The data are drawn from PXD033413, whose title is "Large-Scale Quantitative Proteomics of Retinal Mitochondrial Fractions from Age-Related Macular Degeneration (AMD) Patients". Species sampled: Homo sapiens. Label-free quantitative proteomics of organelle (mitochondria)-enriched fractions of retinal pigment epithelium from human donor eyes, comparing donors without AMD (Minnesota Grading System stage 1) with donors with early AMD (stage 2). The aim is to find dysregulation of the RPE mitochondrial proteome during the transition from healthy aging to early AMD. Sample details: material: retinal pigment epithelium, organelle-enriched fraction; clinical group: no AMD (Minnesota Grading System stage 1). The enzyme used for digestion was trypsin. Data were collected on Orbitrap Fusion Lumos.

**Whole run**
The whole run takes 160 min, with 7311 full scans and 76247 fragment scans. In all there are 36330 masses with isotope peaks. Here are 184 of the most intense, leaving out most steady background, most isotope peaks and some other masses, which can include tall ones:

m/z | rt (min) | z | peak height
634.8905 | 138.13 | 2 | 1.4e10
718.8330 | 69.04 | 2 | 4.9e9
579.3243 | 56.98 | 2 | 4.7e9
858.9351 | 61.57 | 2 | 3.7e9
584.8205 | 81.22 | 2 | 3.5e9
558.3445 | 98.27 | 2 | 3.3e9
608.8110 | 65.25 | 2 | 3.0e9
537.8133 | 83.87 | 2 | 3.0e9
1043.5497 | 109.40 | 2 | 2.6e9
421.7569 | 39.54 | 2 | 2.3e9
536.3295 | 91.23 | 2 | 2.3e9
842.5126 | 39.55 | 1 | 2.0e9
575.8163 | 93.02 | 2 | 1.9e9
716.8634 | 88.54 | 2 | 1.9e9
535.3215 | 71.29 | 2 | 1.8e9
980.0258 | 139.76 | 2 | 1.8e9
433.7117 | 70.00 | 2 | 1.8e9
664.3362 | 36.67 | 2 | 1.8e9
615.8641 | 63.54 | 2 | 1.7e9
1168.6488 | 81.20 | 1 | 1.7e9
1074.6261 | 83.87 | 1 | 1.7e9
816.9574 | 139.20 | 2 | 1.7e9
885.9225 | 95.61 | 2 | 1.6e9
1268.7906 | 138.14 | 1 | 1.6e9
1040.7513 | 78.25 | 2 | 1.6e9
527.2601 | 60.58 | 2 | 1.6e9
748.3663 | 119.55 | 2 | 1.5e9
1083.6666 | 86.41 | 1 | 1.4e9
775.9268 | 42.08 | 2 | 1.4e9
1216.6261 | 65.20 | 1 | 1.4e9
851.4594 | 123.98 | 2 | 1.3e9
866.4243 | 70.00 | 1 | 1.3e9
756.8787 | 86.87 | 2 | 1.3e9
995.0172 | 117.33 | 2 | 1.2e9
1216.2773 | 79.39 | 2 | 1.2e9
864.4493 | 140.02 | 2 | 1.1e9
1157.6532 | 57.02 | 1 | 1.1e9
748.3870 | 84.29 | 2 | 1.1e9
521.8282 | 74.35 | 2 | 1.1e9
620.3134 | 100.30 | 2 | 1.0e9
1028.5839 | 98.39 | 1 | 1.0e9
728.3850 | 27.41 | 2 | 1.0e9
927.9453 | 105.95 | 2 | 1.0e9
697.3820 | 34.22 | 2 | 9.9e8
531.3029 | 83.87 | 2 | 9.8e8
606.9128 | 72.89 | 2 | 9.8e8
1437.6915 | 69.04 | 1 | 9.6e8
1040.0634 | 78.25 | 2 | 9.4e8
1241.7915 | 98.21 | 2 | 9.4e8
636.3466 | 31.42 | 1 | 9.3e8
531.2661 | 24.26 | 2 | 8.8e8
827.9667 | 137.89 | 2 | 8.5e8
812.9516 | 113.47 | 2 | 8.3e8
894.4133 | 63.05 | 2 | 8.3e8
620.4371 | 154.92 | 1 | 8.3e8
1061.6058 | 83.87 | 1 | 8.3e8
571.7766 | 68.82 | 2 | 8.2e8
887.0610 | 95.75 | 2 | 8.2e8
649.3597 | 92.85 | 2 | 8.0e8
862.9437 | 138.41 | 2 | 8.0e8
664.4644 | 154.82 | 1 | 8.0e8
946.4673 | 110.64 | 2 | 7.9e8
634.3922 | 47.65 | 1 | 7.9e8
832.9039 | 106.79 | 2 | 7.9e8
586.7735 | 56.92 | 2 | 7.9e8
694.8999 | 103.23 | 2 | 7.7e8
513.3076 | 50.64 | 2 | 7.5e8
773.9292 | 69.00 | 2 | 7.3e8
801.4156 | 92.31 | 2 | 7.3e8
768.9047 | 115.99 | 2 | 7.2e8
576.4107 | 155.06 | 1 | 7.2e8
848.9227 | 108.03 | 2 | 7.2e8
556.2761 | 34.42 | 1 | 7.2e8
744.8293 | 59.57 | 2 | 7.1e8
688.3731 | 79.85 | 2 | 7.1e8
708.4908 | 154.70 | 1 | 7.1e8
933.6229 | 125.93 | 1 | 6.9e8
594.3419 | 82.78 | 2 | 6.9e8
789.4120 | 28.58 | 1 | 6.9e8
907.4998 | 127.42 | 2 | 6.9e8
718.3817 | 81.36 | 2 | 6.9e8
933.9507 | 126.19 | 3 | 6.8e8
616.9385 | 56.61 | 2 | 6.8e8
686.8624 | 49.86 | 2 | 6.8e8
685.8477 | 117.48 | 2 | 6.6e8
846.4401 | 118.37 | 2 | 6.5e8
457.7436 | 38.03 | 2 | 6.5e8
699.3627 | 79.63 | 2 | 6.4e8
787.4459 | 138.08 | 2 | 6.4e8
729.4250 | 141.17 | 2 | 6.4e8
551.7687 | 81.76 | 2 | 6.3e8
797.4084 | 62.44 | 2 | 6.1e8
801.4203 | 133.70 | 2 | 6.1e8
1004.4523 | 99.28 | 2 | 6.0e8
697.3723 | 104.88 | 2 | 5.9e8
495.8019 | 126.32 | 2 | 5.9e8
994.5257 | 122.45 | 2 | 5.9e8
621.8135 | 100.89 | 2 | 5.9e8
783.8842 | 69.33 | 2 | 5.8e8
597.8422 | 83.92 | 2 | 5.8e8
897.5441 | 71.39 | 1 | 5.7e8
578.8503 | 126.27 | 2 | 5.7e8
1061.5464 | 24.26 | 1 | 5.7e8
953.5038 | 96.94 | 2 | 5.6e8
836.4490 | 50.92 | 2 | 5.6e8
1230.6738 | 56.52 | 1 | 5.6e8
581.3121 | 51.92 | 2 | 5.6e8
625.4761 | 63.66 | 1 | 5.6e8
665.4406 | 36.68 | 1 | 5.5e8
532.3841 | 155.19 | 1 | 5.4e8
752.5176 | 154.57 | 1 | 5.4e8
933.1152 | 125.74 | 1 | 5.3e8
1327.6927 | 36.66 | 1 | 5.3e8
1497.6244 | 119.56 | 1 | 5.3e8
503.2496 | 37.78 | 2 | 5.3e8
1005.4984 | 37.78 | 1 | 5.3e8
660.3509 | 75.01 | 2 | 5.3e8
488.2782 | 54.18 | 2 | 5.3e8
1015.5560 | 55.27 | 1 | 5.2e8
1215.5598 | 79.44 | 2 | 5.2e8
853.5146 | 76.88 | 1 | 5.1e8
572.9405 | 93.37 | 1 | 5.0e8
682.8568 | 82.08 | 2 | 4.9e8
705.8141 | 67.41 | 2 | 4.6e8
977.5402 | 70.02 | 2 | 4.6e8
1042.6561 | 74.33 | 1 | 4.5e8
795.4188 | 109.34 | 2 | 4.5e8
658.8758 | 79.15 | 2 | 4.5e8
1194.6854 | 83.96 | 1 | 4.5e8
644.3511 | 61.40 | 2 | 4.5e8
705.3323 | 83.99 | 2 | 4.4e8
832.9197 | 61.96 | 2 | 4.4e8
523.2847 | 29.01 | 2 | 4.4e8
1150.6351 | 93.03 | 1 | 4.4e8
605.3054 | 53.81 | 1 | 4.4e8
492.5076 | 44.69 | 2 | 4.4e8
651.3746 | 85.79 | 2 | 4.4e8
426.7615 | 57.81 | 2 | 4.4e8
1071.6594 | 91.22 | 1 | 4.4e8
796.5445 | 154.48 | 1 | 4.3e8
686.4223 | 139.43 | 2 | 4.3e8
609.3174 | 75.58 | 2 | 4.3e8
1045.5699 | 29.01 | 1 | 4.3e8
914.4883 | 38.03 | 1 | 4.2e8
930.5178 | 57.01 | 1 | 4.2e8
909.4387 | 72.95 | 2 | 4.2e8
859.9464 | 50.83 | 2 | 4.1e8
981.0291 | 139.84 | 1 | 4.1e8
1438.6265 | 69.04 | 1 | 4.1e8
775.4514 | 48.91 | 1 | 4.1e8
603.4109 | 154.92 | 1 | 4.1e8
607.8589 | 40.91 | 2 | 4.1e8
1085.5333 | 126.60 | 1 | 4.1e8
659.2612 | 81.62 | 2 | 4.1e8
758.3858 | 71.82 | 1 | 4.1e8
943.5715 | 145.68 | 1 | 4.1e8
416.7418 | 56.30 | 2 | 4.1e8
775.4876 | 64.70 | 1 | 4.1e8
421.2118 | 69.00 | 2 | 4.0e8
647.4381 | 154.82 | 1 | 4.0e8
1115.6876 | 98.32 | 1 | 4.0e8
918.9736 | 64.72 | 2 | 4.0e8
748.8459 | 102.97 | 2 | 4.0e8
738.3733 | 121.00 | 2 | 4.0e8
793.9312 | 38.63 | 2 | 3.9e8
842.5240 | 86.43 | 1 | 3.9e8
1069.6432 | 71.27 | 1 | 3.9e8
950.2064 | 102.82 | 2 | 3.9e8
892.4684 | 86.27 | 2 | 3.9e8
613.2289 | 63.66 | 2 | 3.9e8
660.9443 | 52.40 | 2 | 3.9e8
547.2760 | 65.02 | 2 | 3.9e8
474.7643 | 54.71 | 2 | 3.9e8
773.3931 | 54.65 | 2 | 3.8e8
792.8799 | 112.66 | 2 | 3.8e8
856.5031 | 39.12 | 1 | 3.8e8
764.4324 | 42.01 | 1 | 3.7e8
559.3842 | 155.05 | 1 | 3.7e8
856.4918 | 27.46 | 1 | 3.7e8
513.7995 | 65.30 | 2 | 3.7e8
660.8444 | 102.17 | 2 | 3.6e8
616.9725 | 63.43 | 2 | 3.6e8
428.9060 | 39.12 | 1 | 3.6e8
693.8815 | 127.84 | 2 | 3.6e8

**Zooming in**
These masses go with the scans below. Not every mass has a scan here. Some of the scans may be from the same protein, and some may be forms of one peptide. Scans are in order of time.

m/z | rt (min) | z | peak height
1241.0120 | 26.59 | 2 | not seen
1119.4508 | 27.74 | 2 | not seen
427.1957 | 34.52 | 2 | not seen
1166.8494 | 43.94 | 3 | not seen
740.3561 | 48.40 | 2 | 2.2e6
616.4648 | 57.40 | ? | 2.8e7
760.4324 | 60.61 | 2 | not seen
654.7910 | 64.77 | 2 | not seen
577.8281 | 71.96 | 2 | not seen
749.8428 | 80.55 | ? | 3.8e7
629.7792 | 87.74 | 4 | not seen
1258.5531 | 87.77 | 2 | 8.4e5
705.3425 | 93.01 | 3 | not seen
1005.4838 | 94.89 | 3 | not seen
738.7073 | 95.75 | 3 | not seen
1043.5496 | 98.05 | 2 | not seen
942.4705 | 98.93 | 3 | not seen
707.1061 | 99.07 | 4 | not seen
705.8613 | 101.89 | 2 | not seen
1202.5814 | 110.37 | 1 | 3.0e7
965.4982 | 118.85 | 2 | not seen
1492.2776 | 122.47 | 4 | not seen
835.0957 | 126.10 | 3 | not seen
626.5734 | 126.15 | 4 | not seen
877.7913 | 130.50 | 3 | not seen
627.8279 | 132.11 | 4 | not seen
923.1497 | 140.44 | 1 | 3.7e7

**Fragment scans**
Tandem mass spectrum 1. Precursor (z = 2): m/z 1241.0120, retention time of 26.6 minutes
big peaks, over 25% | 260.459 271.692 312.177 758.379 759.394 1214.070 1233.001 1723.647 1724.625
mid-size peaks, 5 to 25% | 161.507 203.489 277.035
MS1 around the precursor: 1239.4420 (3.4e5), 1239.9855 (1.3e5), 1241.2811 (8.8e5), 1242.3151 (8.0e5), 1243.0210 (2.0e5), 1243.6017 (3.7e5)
What each peak is: 312.177 -> y2 +HR, 1723.647 -> y15, 758.379 -> b6
Assignment: DKTLYHPVSGSC(cam)MDC(cam)SESDHR
How sure: 0.60

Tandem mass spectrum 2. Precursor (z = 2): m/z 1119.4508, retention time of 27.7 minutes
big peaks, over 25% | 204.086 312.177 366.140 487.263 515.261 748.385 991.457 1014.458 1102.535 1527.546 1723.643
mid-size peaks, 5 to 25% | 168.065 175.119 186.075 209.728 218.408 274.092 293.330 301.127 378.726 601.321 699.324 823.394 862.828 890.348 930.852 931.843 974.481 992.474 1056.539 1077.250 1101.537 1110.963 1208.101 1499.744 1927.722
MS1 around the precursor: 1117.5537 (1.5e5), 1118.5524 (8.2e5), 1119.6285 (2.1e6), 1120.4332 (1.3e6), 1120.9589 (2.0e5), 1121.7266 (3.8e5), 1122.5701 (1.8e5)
What each peak is: 175.119 -> y1 +R, 312.177 -> y2 +H, 890.348 -> y7, 1527.546 -> y13, 1723.643 -> y15 +PV, 930.852 -> y16(2+) +H, 515.261 -> b4, 862.828 -> b15(2+), 487.263 -> a4
Assignment: TLYHPVSGSC(cam)MDC(cam)SESDHR
How sure: 0.90

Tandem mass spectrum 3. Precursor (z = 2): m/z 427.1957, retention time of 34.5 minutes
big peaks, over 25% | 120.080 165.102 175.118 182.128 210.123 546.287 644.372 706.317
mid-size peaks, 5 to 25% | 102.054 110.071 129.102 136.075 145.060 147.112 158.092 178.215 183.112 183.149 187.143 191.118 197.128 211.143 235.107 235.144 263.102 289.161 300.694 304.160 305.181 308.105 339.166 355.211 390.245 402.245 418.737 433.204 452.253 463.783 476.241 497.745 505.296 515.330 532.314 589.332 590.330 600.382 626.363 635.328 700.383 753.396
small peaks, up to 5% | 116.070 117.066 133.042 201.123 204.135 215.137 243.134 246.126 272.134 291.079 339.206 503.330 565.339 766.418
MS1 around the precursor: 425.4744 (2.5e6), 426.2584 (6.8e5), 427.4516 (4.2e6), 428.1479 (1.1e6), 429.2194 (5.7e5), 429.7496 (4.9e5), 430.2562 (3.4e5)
What each peak is: 147.112 -> y1 +K, 204.135 -> y2 +G, 433.204 -> y4 +ND, 546.287 -> y5 +L, 706.317 -> y6 +C(cam), 308.105 -> b2 +FC(cam), 129.102 -> y1-H2O, 120.080 -> F immonium, 133.042 -> C(cam) immonium
Assignment: FC(cam)LNDGK
How sure: 0.95

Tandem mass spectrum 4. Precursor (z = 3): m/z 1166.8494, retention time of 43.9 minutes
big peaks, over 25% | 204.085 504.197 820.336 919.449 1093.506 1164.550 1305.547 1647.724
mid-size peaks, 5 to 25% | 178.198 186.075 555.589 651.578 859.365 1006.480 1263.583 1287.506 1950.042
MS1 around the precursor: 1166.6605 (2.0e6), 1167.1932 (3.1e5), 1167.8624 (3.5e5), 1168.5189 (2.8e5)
What each peak is: -
Assignment: unknown

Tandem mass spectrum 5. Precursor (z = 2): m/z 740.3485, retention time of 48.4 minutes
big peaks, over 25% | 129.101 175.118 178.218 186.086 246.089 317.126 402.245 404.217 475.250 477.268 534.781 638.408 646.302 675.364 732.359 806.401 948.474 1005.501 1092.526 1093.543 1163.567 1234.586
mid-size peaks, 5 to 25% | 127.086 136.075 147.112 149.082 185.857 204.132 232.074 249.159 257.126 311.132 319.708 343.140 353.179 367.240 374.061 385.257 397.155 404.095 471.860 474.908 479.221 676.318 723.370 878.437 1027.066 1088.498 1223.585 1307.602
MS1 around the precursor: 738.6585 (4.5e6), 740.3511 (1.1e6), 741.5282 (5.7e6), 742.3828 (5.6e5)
What each peak is: 147.112 -> y1 +K, 404.217 -> y4 +GAE, 475.250 -> y5 +A, 675.364 -> y7 +SL, 806.401 -> y8 +M, 948.474 -> y10 +AA, 1005.501 -> y11 +G, 1092.526 -> y12 +S, 1163.567 -> y13 +A, 1234.586 -> y14 +A, 246.089 -> b2 +MN, 317.126 -> b3 +A, 129.101 -> y1-H2O
Assignment: MNAASGAAMSLAGAEK
How sure: 0.99

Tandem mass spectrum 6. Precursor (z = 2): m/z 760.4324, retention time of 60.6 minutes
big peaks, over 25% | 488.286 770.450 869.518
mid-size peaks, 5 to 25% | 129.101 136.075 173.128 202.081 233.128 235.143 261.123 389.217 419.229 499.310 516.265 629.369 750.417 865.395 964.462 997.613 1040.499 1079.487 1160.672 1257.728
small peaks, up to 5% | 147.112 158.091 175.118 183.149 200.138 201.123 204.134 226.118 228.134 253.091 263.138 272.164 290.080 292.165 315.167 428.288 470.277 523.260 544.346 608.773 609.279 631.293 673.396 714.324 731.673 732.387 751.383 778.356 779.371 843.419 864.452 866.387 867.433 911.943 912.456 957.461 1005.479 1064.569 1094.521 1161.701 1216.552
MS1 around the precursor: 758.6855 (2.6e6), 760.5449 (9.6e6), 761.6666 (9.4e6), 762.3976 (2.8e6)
What each peak is: 175.118 -> y1 +R, 673.396 -> y7, 770.450 -> y8 +P, 869.518 -> y9 +V, 997.613 -> y10 +K, 499.310 -> y10(2+), 1160.672 -> y11 +Y, 1257.728 -> y12 +P, 629.369 -> y12(2+), 263.138 -> b2 +YV, 750.417 -> b6, 158.091 -> y1-NH3, 235.143 -> a2, 173.128 -> int SL-CO, 201.123 -> int SL, 226.118 -> int PAG, 228.134 -> int AGV, 233.128 -> int PY-CO, 261.123 -> int PY, 292.165 -> int YK, 315.167 -> int AGVS, 389.217 -> int PYK, 488.286 -> int VPYK, 136.075 -> Y immonium
Assignment: YVPYKVPAGVSLAR
How sure: 0.99

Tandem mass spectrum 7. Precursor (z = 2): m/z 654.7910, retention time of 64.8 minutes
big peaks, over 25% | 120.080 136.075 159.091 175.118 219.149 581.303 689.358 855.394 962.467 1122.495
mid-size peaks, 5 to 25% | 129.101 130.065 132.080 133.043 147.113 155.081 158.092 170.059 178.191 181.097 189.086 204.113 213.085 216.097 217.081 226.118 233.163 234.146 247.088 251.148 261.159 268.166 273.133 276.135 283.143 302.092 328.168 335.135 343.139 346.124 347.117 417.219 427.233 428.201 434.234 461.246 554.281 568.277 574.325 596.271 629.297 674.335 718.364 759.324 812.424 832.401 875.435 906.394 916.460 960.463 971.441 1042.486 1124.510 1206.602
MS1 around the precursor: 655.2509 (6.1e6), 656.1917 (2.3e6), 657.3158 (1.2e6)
What each peak is: 175.118 -> y1 +R, 461.246 -> y4 +SQA, 574.325 -> y5 +L, 689.358 -> y6 +S(fo), 875.435 -> y7 +W, 962.467 -> y8 +S, 1122.495 -> y9 +C(cam), 347.117 -> b2 +WC(cam), 158.092 -> y1-NH3, 133.043 -> C(cam) immonium, 159.091 -> W immonium
Assignment: WC(cam)SWS(fo)LSQAR
How sure: 0.90

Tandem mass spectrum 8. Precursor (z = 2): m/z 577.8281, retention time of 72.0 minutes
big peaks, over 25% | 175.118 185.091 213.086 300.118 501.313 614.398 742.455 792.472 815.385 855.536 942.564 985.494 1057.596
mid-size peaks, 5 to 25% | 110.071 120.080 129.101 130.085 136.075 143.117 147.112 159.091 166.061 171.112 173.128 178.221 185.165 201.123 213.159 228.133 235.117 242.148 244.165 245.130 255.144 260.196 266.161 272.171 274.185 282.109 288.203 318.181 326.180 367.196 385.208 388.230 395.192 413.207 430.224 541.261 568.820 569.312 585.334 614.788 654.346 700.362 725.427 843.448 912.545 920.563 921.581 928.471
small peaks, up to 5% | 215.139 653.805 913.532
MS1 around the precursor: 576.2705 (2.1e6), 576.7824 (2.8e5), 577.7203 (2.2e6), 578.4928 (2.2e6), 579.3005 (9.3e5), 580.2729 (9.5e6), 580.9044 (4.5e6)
What each peak is: 175.118 -> y1 +R, 274.185 -> y2 +V, 388.230 -> y3 +N, 501.313 -> y4 +I, 614.398 -> y5 +L, 742.455 -> y6 +Q, 855.536 -> y7 +L, 942.564 -> y8 +S, 1057.596 -> y9 +D, 213.086 -> b2 +PD, 300.118 -> b3 +S, 413.207 -> b4 +L, 541.261 -> b5 +Q, 654.346 -> b6 +L, 725.427 -> y6-NH3, 282.109 -> b3-H2O, 395.192 -> b4-H2O, 185.091 -> a2, 385.208 -> a4, 568.820 -> p-H2O(2+), 569.312 -> p-NH3(2+), 173.128 -> int SL-CO, 201.123 -> int SL, 228.133 -> int IN, 242.148 -> int LQ
Assignment: PDSLQLINVR
How sure: 0.99

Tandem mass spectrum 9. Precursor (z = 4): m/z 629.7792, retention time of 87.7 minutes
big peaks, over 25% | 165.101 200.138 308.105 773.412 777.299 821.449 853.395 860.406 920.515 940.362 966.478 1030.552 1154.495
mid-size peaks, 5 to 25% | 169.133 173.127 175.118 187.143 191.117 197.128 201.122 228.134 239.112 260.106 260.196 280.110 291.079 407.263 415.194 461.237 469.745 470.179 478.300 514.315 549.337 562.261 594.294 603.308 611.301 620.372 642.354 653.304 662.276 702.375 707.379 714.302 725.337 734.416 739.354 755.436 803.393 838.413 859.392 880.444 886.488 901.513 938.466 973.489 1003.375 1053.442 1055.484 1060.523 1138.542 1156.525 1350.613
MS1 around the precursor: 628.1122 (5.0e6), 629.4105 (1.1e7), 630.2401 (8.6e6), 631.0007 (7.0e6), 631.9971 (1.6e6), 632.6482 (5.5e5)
What each peak is: 662.276 -> y5, 777.299 -> y6 +D, 940.362 -> y7 +Y, 1053.442 -> y8 +L, 1154.495 -> y9 +T, 1350.613 -> y11 +PV, 308.105 -> b2 +FC(cam), 280.110 -> a2
Assignment: FC(cam)FDAISHTSPVTLYDC(cam)HSMK
How sure: 0.90
Apparently also in the isolation window: GAMITHQNIVSNAAAFLK, 3+, precursor 629.33. Ions: 260.106 -> b3, 260.196 -> y2, 407.263 -> y3, 478.300 -> y4, 549.337 -> y5, 620.372 -> y6, 734.416 -> y7, 739.354 -> b7, 821.449 -> y8, 853.395 -> b8, 920.515 -> y9, 966.478 -> b9

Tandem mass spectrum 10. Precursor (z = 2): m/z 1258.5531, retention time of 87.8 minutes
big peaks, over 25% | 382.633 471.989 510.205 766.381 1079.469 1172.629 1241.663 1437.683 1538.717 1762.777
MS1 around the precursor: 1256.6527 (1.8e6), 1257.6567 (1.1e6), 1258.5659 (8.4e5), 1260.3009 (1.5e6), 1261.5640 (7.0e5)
What each peak is: 1538.717 -> y13, 1762.777 -> y15 +SH, 1079.469 -> b9
Assignment: FC(cam)FDAISHTSPVTLYDC(cam)HSMK
How sure: 0.60

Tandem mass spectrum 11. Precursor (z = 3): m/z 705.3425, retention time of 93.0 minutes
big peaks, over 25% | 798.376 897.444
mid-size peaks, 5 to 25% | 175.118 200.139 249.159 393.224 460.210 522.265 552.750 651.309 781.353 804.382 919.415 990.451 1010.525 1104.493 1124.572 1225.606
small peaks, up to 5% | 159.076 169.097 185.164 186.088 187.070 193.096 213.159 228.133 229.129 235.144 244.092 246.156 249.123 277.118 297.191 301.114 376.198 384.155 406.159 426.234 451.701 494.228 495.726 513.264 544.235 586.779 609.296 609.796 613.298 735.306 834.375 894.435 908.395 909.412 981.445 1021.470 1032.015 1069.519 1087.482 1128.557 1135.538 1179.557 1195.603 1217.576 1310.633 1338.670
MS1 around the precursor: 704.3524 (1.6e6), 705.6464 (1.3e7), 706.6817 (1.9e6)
What each peak is: 175.118 -> y1 +R, 246.156 -> y2 +A, 393.224 -> y3 +F, 522.265 -> y4 +E, 651.309 -> y5 +E, 798.376 -> y6 +F, 897.444 -> y7 +V, 1010.525 -> y8 +L, 1124.572 -> y9 +N, 1195.603 -> y10 +A, 1310.633 -> y11 +D, 909.412 -> y15(2+), 169.097 -> b2 +PA, 297.191 -> b3 +K, 426.234 -> b4 +E, 513.264 -> b5 +S, 804.382 -> b7 +YQ, 919.415 -> b8 +D, 460.210 -> b8(2+), 990.451 -> b9 +A, 495.726 -> b9(2+), 1104.493 -> b10 +N, 552.750 -> b10(2+), 1217.576 -> b11 +L, 609.296 -> b11(2+), 229.129 -> y2-NH3, 376.198 -> y3-NH3, 781.353 -> y6-NH3, 451.701 -> b8-NH3(2+), 544.235 -> b10-NH3(2+), 159.076 -> int DA-CO, 185.164 -> int LV-CO, 186.088 -> int AN, 187.070 -> int DA, 200.139 -> int AK, 213.159 -> int LV, 228.133 -> int NL, 244.092 -> int QD, 249.123 -> int FE-CO, 277.118 -> int FE, 301.114 -> int DAN, 406.159 -> int FEE, 609.796 -> b11(2+) 13C
Assignment: PAKESYQDANLVFEEFAR
How sure: 0.99

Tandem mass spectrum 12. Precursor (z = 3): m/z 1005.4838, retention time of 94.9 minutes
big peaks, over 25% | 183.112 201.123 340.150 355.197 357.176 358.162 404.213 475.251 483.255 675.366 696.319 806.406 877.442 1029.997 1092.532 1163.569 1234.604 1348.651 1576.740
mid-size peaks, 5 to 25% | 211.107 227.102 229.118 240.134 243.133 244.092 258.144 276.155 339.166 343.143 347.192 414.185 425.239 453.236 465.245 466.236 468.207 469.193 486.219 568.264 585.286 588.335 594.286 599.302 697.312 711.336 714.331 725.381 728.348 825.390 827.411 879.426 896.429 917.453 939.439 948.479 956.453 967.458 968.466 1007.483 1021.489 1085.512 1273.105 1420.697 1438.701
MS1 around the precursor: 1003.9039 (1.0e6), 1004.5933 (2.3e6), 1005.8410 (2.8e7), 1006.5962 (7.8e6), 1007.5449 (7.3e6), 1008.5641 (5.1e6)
Compared with scan 5, the neutral mass is about 1534.75 Da heavier. Shared peaks include that scan's y4, y5, y7, y8, y10, y12, y13 and y14.
What each peak is: 276.155 -> y2 +EK, 347.192 -> y3 +A, 404.213 -> y4 +G, 475.251 -> y5 +A, 588.335 -> y6 +L, 675.366 -> y7 +S, 806.406 -> y8 +M, 877.442 -> y9 +A, 948.479 -> y10 +A, 1092.532 -> y12 +SG, 1163.569 -> y13 +A, 1234.604 -> y14 +A, 1348.651 -> y15 +N, 1576.740 -> y17 +PM, 1029.997 -> y21(2+), 229.118 -> b2 +EV, 358.162 -> b3 +E, 585.286 -> b5 +LN, 714.331 -> b6 +E, 827.411 -> b7 +L, 956.453 -> b8 +E, 1438.701 -> b12, 258.144 -> y2-H2O, 1021.489 -> y21-NH3(2+), 1085.512 -> y22-H2O(2+), 211.107 -> b2-H2O, 340.150 -> b3-H2O, 453.236 -> b4-H2O, 568.264 -> b5-NH3, 696.319 -> b6-H2O, 1420.697 -> b12-H2O, 711.336 -> b12-NH3(2+), 825.390 -> b14-NH3(2+), 201.123 -> a2, 227.102 -> int EP, 243.133 -> int EL, 244.092 -> int NE, 339.166 -> int ELN-H2O, 343.143 -> int PMN, 355.197 -> int PEK, 357.176 -> int ELN, 483.255 -> int PEKQ, 486.219 -> int ELNE
Assignment: EVELNELEPEKQPMNAASGAAMSLAGAEK
How sure: 0.99

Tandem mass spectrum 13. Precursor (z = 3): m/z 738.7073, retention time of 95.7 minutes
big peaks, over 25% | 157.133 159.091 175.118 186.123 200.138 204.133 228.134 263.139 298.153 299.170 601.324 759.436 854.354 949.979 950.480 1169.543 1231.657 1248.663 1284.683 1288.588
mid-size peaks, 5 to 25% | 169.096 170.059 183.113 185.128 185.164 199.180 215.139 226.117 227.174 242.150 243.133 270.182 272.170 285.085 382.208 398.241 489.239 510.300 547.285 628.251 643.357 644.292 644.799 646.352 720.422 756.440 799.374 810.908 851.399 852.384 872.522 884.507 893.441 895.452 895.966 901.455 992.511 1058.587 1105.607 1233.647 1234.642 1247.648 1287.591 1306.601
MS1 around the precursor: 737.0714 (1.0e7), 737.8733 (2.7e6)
What each peak is: 175.118 -> y1 +R, 799.374 -> y6, 1169.543 -> y9 +PC(cam)L, 1306.601 -> y10 +H, 895.452 -> y15(2+), 169.096 -> b2 +AP, 1288.588 -> y10-H2O, 644.799 -> y10-H2O(2+), 950.480 -> y16-H2O(2+)
Assignment: APQQGLLSLHPC(cam)LYSTLC(cam)R
How sure: 0.70
Alternatives: WKPPMIDNPSYQGIWKPR selected as M+1, 0.05
More than one peptide fits the precursor and some of the fragments.
Apparently also in the isolation window: WDPTANEDPEWILVEKDR, 3+, precursor 738.35. Ions: 547.285 -> y4, 646.352 -> y5, 759.436 -> y6, 872.522 -> y7, 1284.683 -> y10

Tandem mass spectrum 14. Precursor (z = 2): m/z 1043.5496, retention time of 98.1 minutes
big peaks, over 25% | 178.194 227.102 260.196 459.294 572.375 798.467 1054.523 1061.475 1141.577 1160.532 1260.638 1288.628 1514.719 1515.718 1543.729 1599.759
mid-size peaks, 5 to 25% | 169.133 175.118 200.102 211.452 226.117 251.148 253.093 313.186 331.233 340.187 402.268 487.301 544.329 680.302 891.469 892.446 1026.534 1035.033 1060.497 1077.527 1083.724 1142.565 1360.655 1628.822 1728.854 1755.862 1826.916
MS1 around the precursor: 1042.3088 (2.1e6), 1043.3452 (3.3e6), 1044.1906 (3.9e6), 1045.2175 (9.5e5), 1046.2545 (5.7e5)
What each peak is: 260.196 -> y2 +LK, 331.233 -> y3 +A, 402.268 -> y4 +A, 459.294 -> y5 +G, 572.375 -> y6 +L, 798.467 -> y8 +PE, 891.469 -> b8, 1054.523 -> b9 +Y, 1288.628 -> b11 +SF, 1514.719 -> b13 +PE, 1755.862 -> b16 +LGA, 1826.916 -> b17 +A, 1026.534 -> a9, 1260.638 -> a11, 1035.033 -> p-NH3(2+), 200.102 -> int GAA, 227.102 -> int PE, 313.186 -> int LGAA, 340.187 -> int PEL, 1515.718 -> b13 13C
Assignment: RTLATGYQYSFPELGAALK
How sure: 0.99

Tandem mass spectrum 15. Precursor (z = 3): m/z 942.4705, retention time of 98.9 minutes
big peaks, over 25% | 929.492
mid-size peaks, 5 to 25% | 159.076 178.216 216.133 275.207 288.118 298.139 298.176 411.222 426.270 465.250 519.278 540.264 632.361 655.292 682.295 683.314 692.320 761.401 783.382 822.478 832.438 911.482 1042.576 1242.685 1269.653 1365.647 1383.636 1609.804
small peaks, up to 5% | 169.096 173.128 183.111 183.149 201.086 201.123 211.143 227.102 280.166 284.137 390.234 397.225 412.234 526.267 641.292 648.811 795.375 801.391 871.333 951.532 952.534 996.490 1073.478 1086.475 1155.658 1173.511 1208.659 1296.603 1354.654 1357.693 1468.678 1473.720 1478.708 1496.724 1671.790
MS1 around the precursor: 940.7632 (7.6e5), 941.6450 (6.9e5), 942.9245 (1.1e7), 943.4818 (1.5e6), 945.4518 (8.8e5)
What each peak is: 275.207 -> y2 +KK, 390.234 -> y3 +D, 519.278 -> y4 +E, 632.361 -> y5 +I, 761.401 -> y6 +E, 832.438 -> y7 +A, 929.492 -> y8 +P, 465.250 -> y8(2+), 1042.576 -> y9 +L, 1155.658 -> y10 +L, 1242.685 -> y11 +S, 1269.653 -> y22(2+), 159.076 -> b2 +SA, 288.118 -> b3 +E, 911.482 -> y8-H2O, 169.096 -> int PA, 173.128 -> int LS-CO, 183.111 -> int LS-H2O, 183.149 -> int PL-CO, 201.086 -> int AE, 201.123 -> int LS, 211.143 -> int PL, 216.133 -> int SK, 227.102 -> int EP, 280.166 -> int PLS-H2O, 284.137 -> int PW, 298.139 -> int AEP, 298.176 -> int PLS, 397.225 -> int PWL, 411.222 -> int AEPL, 412.234 -> int KPW, 426.270 -> int PLSK, 526.267 -> int PWLE, 540.264 -> int PAEIE, 641.292 -> int PWLED, 655.292 -> int PAEIED
Assignment: SAEPLSKPWLEDDDSLLPAEIEDKK
How sure: 0.99

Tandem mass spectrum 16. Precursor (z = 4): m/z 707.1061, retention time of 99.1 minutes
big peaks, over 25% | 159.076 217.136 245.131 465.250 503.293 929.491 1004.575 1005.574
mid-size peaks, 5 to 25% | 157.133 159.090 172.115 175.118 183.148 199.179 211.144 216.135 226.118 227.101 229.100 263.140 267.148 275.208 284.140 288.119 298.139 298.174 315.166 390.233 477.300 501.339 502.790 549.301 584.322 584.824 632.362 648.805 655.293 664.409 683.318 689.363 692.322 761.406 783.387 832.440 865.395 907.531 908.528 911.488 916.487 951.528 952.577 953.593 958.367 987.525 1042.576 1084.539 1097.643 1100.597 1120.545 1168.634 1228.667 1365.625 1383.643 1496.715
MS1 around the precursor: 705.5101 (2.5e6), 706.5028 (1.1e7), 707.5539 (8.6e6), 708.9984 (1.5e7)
The same neutral mass as scan 15, in a different charge state and at about the same time. Recurring here: scan 15's y2, y3, y5, y6, y7, y8, y8(2+) and y9.
What each peak is: 275.208 -> y2 +KK, 390.233 -> y3 +D, 632.362 -> y5 +IE, 761.406 -> y6 +E, 832.440 -> y7 +A, 929.491 -> y8 +P, 465.250 -> y8(2+), 1042.576 -> y9 +L, 159.076 -> b2 +SA, 288.119 -> b3 +E, 911.488 -> y8-H2O, 298.139 -> int AEP, 298.174 -> int PLS, 655.293 -> int PAEIED, 159.090 -> W immonium
Assignment: SAEPLSKPWLEDDDSLLPAEIEDKK
How sure: 0.90

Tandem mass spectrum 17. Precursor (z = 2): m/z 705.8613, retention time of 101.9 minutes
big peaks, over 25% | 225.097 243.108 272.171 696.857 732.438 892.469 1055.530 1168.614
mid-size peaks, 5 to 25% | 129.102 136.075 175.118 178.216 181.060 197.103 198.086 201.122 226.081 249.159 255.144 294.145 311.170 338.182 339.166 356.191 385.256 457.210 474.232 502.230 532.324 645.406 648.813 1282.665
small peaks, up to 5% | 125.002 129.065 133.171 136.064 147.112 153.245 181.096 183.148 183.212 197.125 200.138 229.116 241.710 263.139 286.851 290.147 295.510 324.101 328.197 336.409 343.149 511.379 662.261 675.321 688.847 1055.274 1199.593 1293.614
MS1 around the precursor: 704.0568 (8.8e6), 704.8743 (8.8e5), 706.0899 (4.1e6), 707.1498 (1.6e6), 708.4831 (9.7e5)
What each peak is: 175.118 -> y1 +R, 272.171 -> y2 +P, 385.256 -> y3 +L, 532.324 -> y4 +F, 645.406 -> y5 +L, 732.438 -> y6 +S, 892.469 -> y7 +C(cam), 1055.530 -> y8 +Y, 1168.614 -> y9 +I, 1282.665 -> y10 +N, 243.108 -> b2 +QN, 356.191 -> b3 +I, 255.144 -> y2-NH3, 225.097 -> b2-H2O, 226.081 -> b2-NH3, 338.182 -> b3-H2O, 339.166 -> b3-NH3, 502.230 -> b4-NH3, 662.261 -> b5-NH3, 328.197 -> a3, 696.857 -> p-H2O(2+), 201.122 -> int SL, 324.101 -> int YC(cam), 136.075 -> Y immonium
Assignment: QNIYC(cam)SLFLPR
How sure: 0.99

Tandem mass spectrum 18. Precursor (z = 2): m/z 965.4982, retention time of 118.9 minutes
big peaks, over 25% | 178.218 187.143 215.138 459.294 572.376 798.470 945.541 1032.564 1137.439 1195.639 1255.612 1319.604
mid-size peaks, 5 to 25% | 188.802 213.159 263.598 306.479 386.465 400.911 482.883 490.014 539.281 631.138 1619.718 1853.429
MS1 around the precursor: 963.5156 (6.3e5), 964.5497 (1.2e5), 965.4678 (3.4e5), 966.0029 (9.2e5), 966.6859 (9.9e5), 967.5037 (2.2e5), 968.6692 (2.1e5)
Relative to scan 14, this peptide measures about 156.10 Da lighter. Shared peaks include scan 14's y5, y6 and y8.
What each peak is: 459.294 -> y5, 572.376 -> y6 +L, 798.470 -> y8 +PE, 945.541 -> y9 +F, 1032.564 -> y10 +S, 1195.639 -> y11 +Y, 215.138 -> b2 +TL, 187.143 -> a2, 539.281 -> int PELGAA
Assignment: TLATGYQYSFPELGAALK
How sure: 0.90

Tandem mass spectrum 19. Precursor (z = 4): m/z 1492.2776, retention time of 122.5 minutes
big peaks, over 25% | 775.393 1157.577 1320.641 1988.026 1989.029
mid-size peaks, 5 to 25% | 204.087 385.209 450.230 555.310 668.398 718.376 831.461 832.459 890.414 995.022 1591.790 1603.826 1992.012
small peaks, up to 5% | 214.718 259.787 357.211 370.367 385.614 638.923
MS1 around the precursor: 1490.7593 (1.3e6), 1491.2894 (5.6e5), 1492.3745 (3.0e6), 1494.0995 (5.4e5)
What each peak is: -
Assignment: unknown

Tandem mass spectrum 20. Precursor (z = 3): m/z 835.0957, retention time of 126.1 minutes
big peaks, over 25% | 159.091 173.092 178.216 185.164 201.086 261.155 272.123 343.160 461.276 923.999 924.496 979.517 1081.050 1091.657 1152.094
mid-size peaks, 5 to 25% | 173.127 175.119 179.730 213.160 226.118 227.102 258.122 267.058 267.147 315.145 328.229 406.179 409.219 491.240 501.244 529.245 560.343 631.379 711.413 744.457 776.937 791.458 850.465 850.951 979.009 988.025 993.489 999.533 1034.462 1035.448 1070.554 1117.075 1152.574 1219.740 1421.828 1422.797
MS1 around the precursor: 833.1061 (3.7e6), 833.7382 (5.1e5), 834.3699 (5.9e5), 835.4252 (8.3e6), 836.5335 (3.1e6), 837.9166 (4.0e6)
What each peak is: 261.155 -> y2 +NK, 461.276 -> y4 +SL, 560.343 -> y5 +V, 631.379 -> y6 +A, 744.457 -> y7 +L, 1091.657 -> y10 +PLH, 1219.740 -> y11 +K, 1421.828 -> y13 +SD, 711.413 -> y13(2+), 776.937 -> y14(2+) +M, 850.465 -> y15(2+) +F, 923.999 -> y16(2+) +F, 988.025 -> y17(2+) +Q, 1081.050 -> y18(2+) +W, 1152.094 -> y20(2+) +AA, 201.086 -> b2 +AE, 272.123 -> b3 +A, 343.160 -> b4 +A, 529.245 -> b5 +W, 979.009 -> y17-H2O(2+), 979.517 -> y17-NH3(2+), 173.092 -> a2, 501.244 -> a5, 258.122 -> int AW, 315.145 -> int WQ, 159.091 -> W immonium, 924.496 -> y16(2+) 13C
Assignment: AEAAWQFFMSDKPLHLAVSLNK
How sure: 0.99

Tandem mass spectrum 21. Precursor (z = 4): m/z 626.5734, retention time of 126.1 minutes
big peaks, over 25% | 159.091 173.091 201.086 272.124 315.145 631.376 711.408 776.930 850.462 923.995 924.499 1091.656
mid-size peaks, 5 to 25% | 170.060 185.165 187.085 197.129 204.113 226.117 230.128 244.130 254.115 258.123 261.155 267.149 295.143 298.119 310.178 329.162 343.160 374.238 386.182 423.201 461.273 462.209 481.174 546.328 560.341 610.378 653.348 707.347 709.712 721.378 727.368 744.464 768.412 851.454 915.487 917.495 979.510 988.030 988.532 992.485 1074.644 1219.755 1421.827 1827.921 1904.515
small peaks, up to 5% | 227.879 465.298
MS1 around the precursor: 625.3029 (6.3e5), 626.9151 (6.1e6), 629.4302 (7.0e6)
Same neutral mass as scan 20, in a different charge state and at about the same time. The peaks in common include scan 20's y10, y11, y13, y13(2+), y14(2+), y15(2+), y16(2+) and y17(2+).
What each peak is: 261.155 -> y2 +NK, 374.238 -> y3 +L, 461.273 -> y4 +S, 560.341 -> y5 +V, 631.376 -> y6 +A, 744.464 -> y7 +L, 1091.656 -> y10 +PLH, 546.328 -> y10(2+), 1219.755 -> y11 +K, 610.378 -> y11(2+), 1421.827 -> y13 +SD, 711.408 -> y13(2+), 776.930 -> y14(2+) +M, 850.462 -> y15(2+) +F, 923.995 -> y16(2+) +F, 988.030 -> y17(2+) +Q, 768.412 -> y20(3+) +AAW, 201.086 -> b2 +AE, 272.124 -> b3 +A, 343.160 -> b4 +A, 1074.644 -> y10-NH3, 915.487 -> y16-NH3(2+), 979.510 -> y17-NH3(2+), 254.115 -> b3-H2O, 173.091 -> a2, 244.130 -> a3, 230.128 -> int AW-CO, 258.123 -> int AW, 267.149 -> int FF-CO, 295.143 -> int FF, 315.145 -> int WQ, 329.162 -> int AAW, 386.182 -> int AWQ, 423.201 -> int QFF, 481.174 -> int FMSD, 159.091 -> W immonium, 924.499 -> y16(2+) 13C, 988.532 -> y17(2+) 13C
Assignment: AEAAWQFFMSDKPLHLAVSLNK
How sure: 0.99

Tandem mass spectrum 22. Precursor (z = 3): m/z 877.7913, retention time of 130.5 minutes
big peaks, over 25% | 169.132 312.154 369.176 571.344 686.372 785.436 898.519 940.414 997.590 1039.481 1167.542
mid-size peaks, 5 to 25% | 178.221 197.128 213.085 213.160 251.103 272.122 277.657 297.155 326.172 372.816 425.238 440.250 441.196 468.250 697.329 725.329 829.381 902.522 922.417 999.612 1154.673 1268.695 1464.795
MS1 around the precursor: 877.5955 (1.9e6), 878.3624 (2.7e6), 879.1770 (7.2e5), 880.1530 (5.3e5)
What each peak is: 571.344 -> y5, 686.372 -> y6 +D, 785.436 -> y7 +V, 898.519 -> y8 +L, 997.590 -> y9 +V, 1268.695 -> y12 +DGV, 725.329 -> b6, 940.414 -> b8 +SQ, 1039.481 -> b9 +V, 1167.542 -> b10 +Q, 697.329 -> a6, 169.132 -> int PV-CO, 197.128 -> int PV, 213.085 -> int DP, 213.160 -> int VL, 272.122 -> int VDG, 312.154 -> int PVD, 326.172 -> int PDL, 369.176 -> int PVDG, 425.238 -> int LVDP, 441.196 -> int DPDL
Assignment: D(-h2o)YIDHVSQVQPVDGVVLVDPDLVK
How sure: 0.20
Alternatives: DYID(-h2o)HVSQVQPVDGVVLVDPDLVK, 0.20
The peaks do not settle the modification site.

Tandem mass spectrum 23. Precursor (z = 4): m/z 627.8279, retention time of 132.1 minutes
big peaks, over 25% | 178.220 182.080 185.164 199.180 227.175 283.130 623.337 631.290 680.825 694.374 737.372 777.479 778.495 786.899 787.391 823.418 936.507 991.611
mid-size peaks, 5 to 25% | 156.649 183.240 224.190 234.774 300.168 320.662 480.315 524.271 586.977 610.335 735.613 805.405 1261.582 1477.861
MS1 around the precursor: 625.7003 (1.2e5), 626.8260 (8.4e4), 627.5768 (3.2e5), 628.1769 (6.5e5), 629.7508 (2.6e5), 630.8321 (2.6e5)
What each peak is: 1261.582 -> y10, 631.290 -> y10(2+), 680.825 -> y11(2+) +V, 737.372 -> y12(2+) +L, 786.899 -> y13(2+) +V, 524.271 -> b5, 623.337 -> b6 +V, 694.374 -> b7 +A, 823.418 -> b8 +E, 936.507 -> b9 +I, 805.405 -> b8-H2O
Assignment: SPPELVAEIVLVDDFSDREHLK
How sure: 0.90

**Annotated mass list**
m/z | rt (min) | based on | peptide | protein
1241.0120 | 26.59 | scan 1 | DKTLYHPVSGSC(cam)MDC(cam)SESDHR (uncertain) | GALNT10, if the peptide is right
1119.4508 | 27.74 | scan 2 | TLYHPVSGSC(cam)MDC(cam)SESDHR | GALNT10
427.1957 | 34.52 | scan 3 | FC(cam)LNDGK | IMPG2
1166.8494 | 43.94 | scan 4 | no label | -
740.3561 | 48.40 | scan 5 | MNAASGAAMSLAGAEK | SLC3A2
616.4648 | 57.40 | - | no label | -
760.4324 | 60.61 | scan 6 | YVPYKVPAGVSLAR | GALNT10
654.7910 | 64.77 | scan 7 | WC(cam)SWS(fo)LSQAR | SLC3A2
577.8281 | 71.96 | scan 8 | PDSLQLINVR | IMPG2
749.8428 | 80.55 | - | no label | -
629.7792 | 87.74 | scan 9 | FC(cam)FDAISHTSPVTLYDC(cam)HSMK | GALNT10
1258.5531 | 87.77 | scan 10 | FC(cam)FDAISHTSPVTLYDC(cam)HSMK (uncertain) | GALNT10, if the peptide is right
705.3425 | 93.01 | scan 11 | PAKESYQDANLVFEEFAR | SAG
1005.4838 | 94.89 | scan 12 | EVELNELEPEKQPMNAASGAAMSLAGAEK | SLC3A2
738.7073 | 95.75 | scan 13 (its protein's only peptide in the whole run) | APQQGLLSLHPC(cam)LYSTLC(cam)R (uncertain) | LAMA5, if the peptide is right (rests on one peptide)
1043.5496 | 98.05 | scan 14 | RTLATGYQYSFPELGAALK | SDR39U1
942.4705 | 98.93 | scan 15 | SAEPLSKPWLEDDDSLLPAEIEDKK | IMPG2
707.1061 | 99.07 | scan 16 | SAEPLSKPWLEDDDSLLPAEIEDKK | IMPG2
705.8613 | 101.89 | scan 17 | QNIYC(cam)SLFLPR | CCDC127
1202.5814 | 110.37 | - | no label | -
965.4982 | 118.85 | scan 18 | TLATGYQYSFPELGAALK | SDR39U1
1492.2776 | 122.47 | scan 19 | no label | -
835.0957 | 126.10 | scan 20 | AEAAWQFFMSDKPLHLAVSLNK | SAG
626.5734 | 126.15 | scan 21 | AEAAWQFFMSDKPLHLAVSLNK | SAG
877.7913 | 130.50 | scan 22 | D(-h2o)YIDHVSQVQPVDGVVLVDPDLVK (only a guess) | SAG, if the peptide is right
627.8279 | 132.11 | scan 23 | SPPELVAEIVLVDDFSDREHLK | GALNT10
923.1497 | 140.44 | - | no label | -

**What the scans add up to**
- Scans 2, 6, 9 and 23: 4 peptides of Polypeptide N-acetylgalactosaminyltransferase 10 (GALNT10, Q86SR1). These scans cover residues 172-193, 375-388, 522-542 and 554-572 of its 603 residues. Scans 1 and 10 may belong here too.
- Scans 3, 8, 15 and 16: 3 peptides of Interphotoreceptor matrix proteoglycan 2 (IMPG2, Q9BZV3). These scans cover residues 377-386, 624-648 and 1060-1066 of its 1241 residues.
- Scans 5, 7 and 12: 3 peptides of Amino acid transporter heavy chain SLC3A2 (SLC3A2, P08195). These scans cover residues 112-140 and 430-439 of its 630 residues.
- Scans 11, 20 and 21: 2 peptides of S-arrestin (SAG, P10523). These scans cover residues 194-215 and 367-384 of its 405 residues. Scan 22 may belong here too.
- Scans 14 and 18: 2 peptides of Epimerase family protein SDR39U1 (SDR39U1, Q9NRG7). These scans cover residues 271-289 of its 293 residues.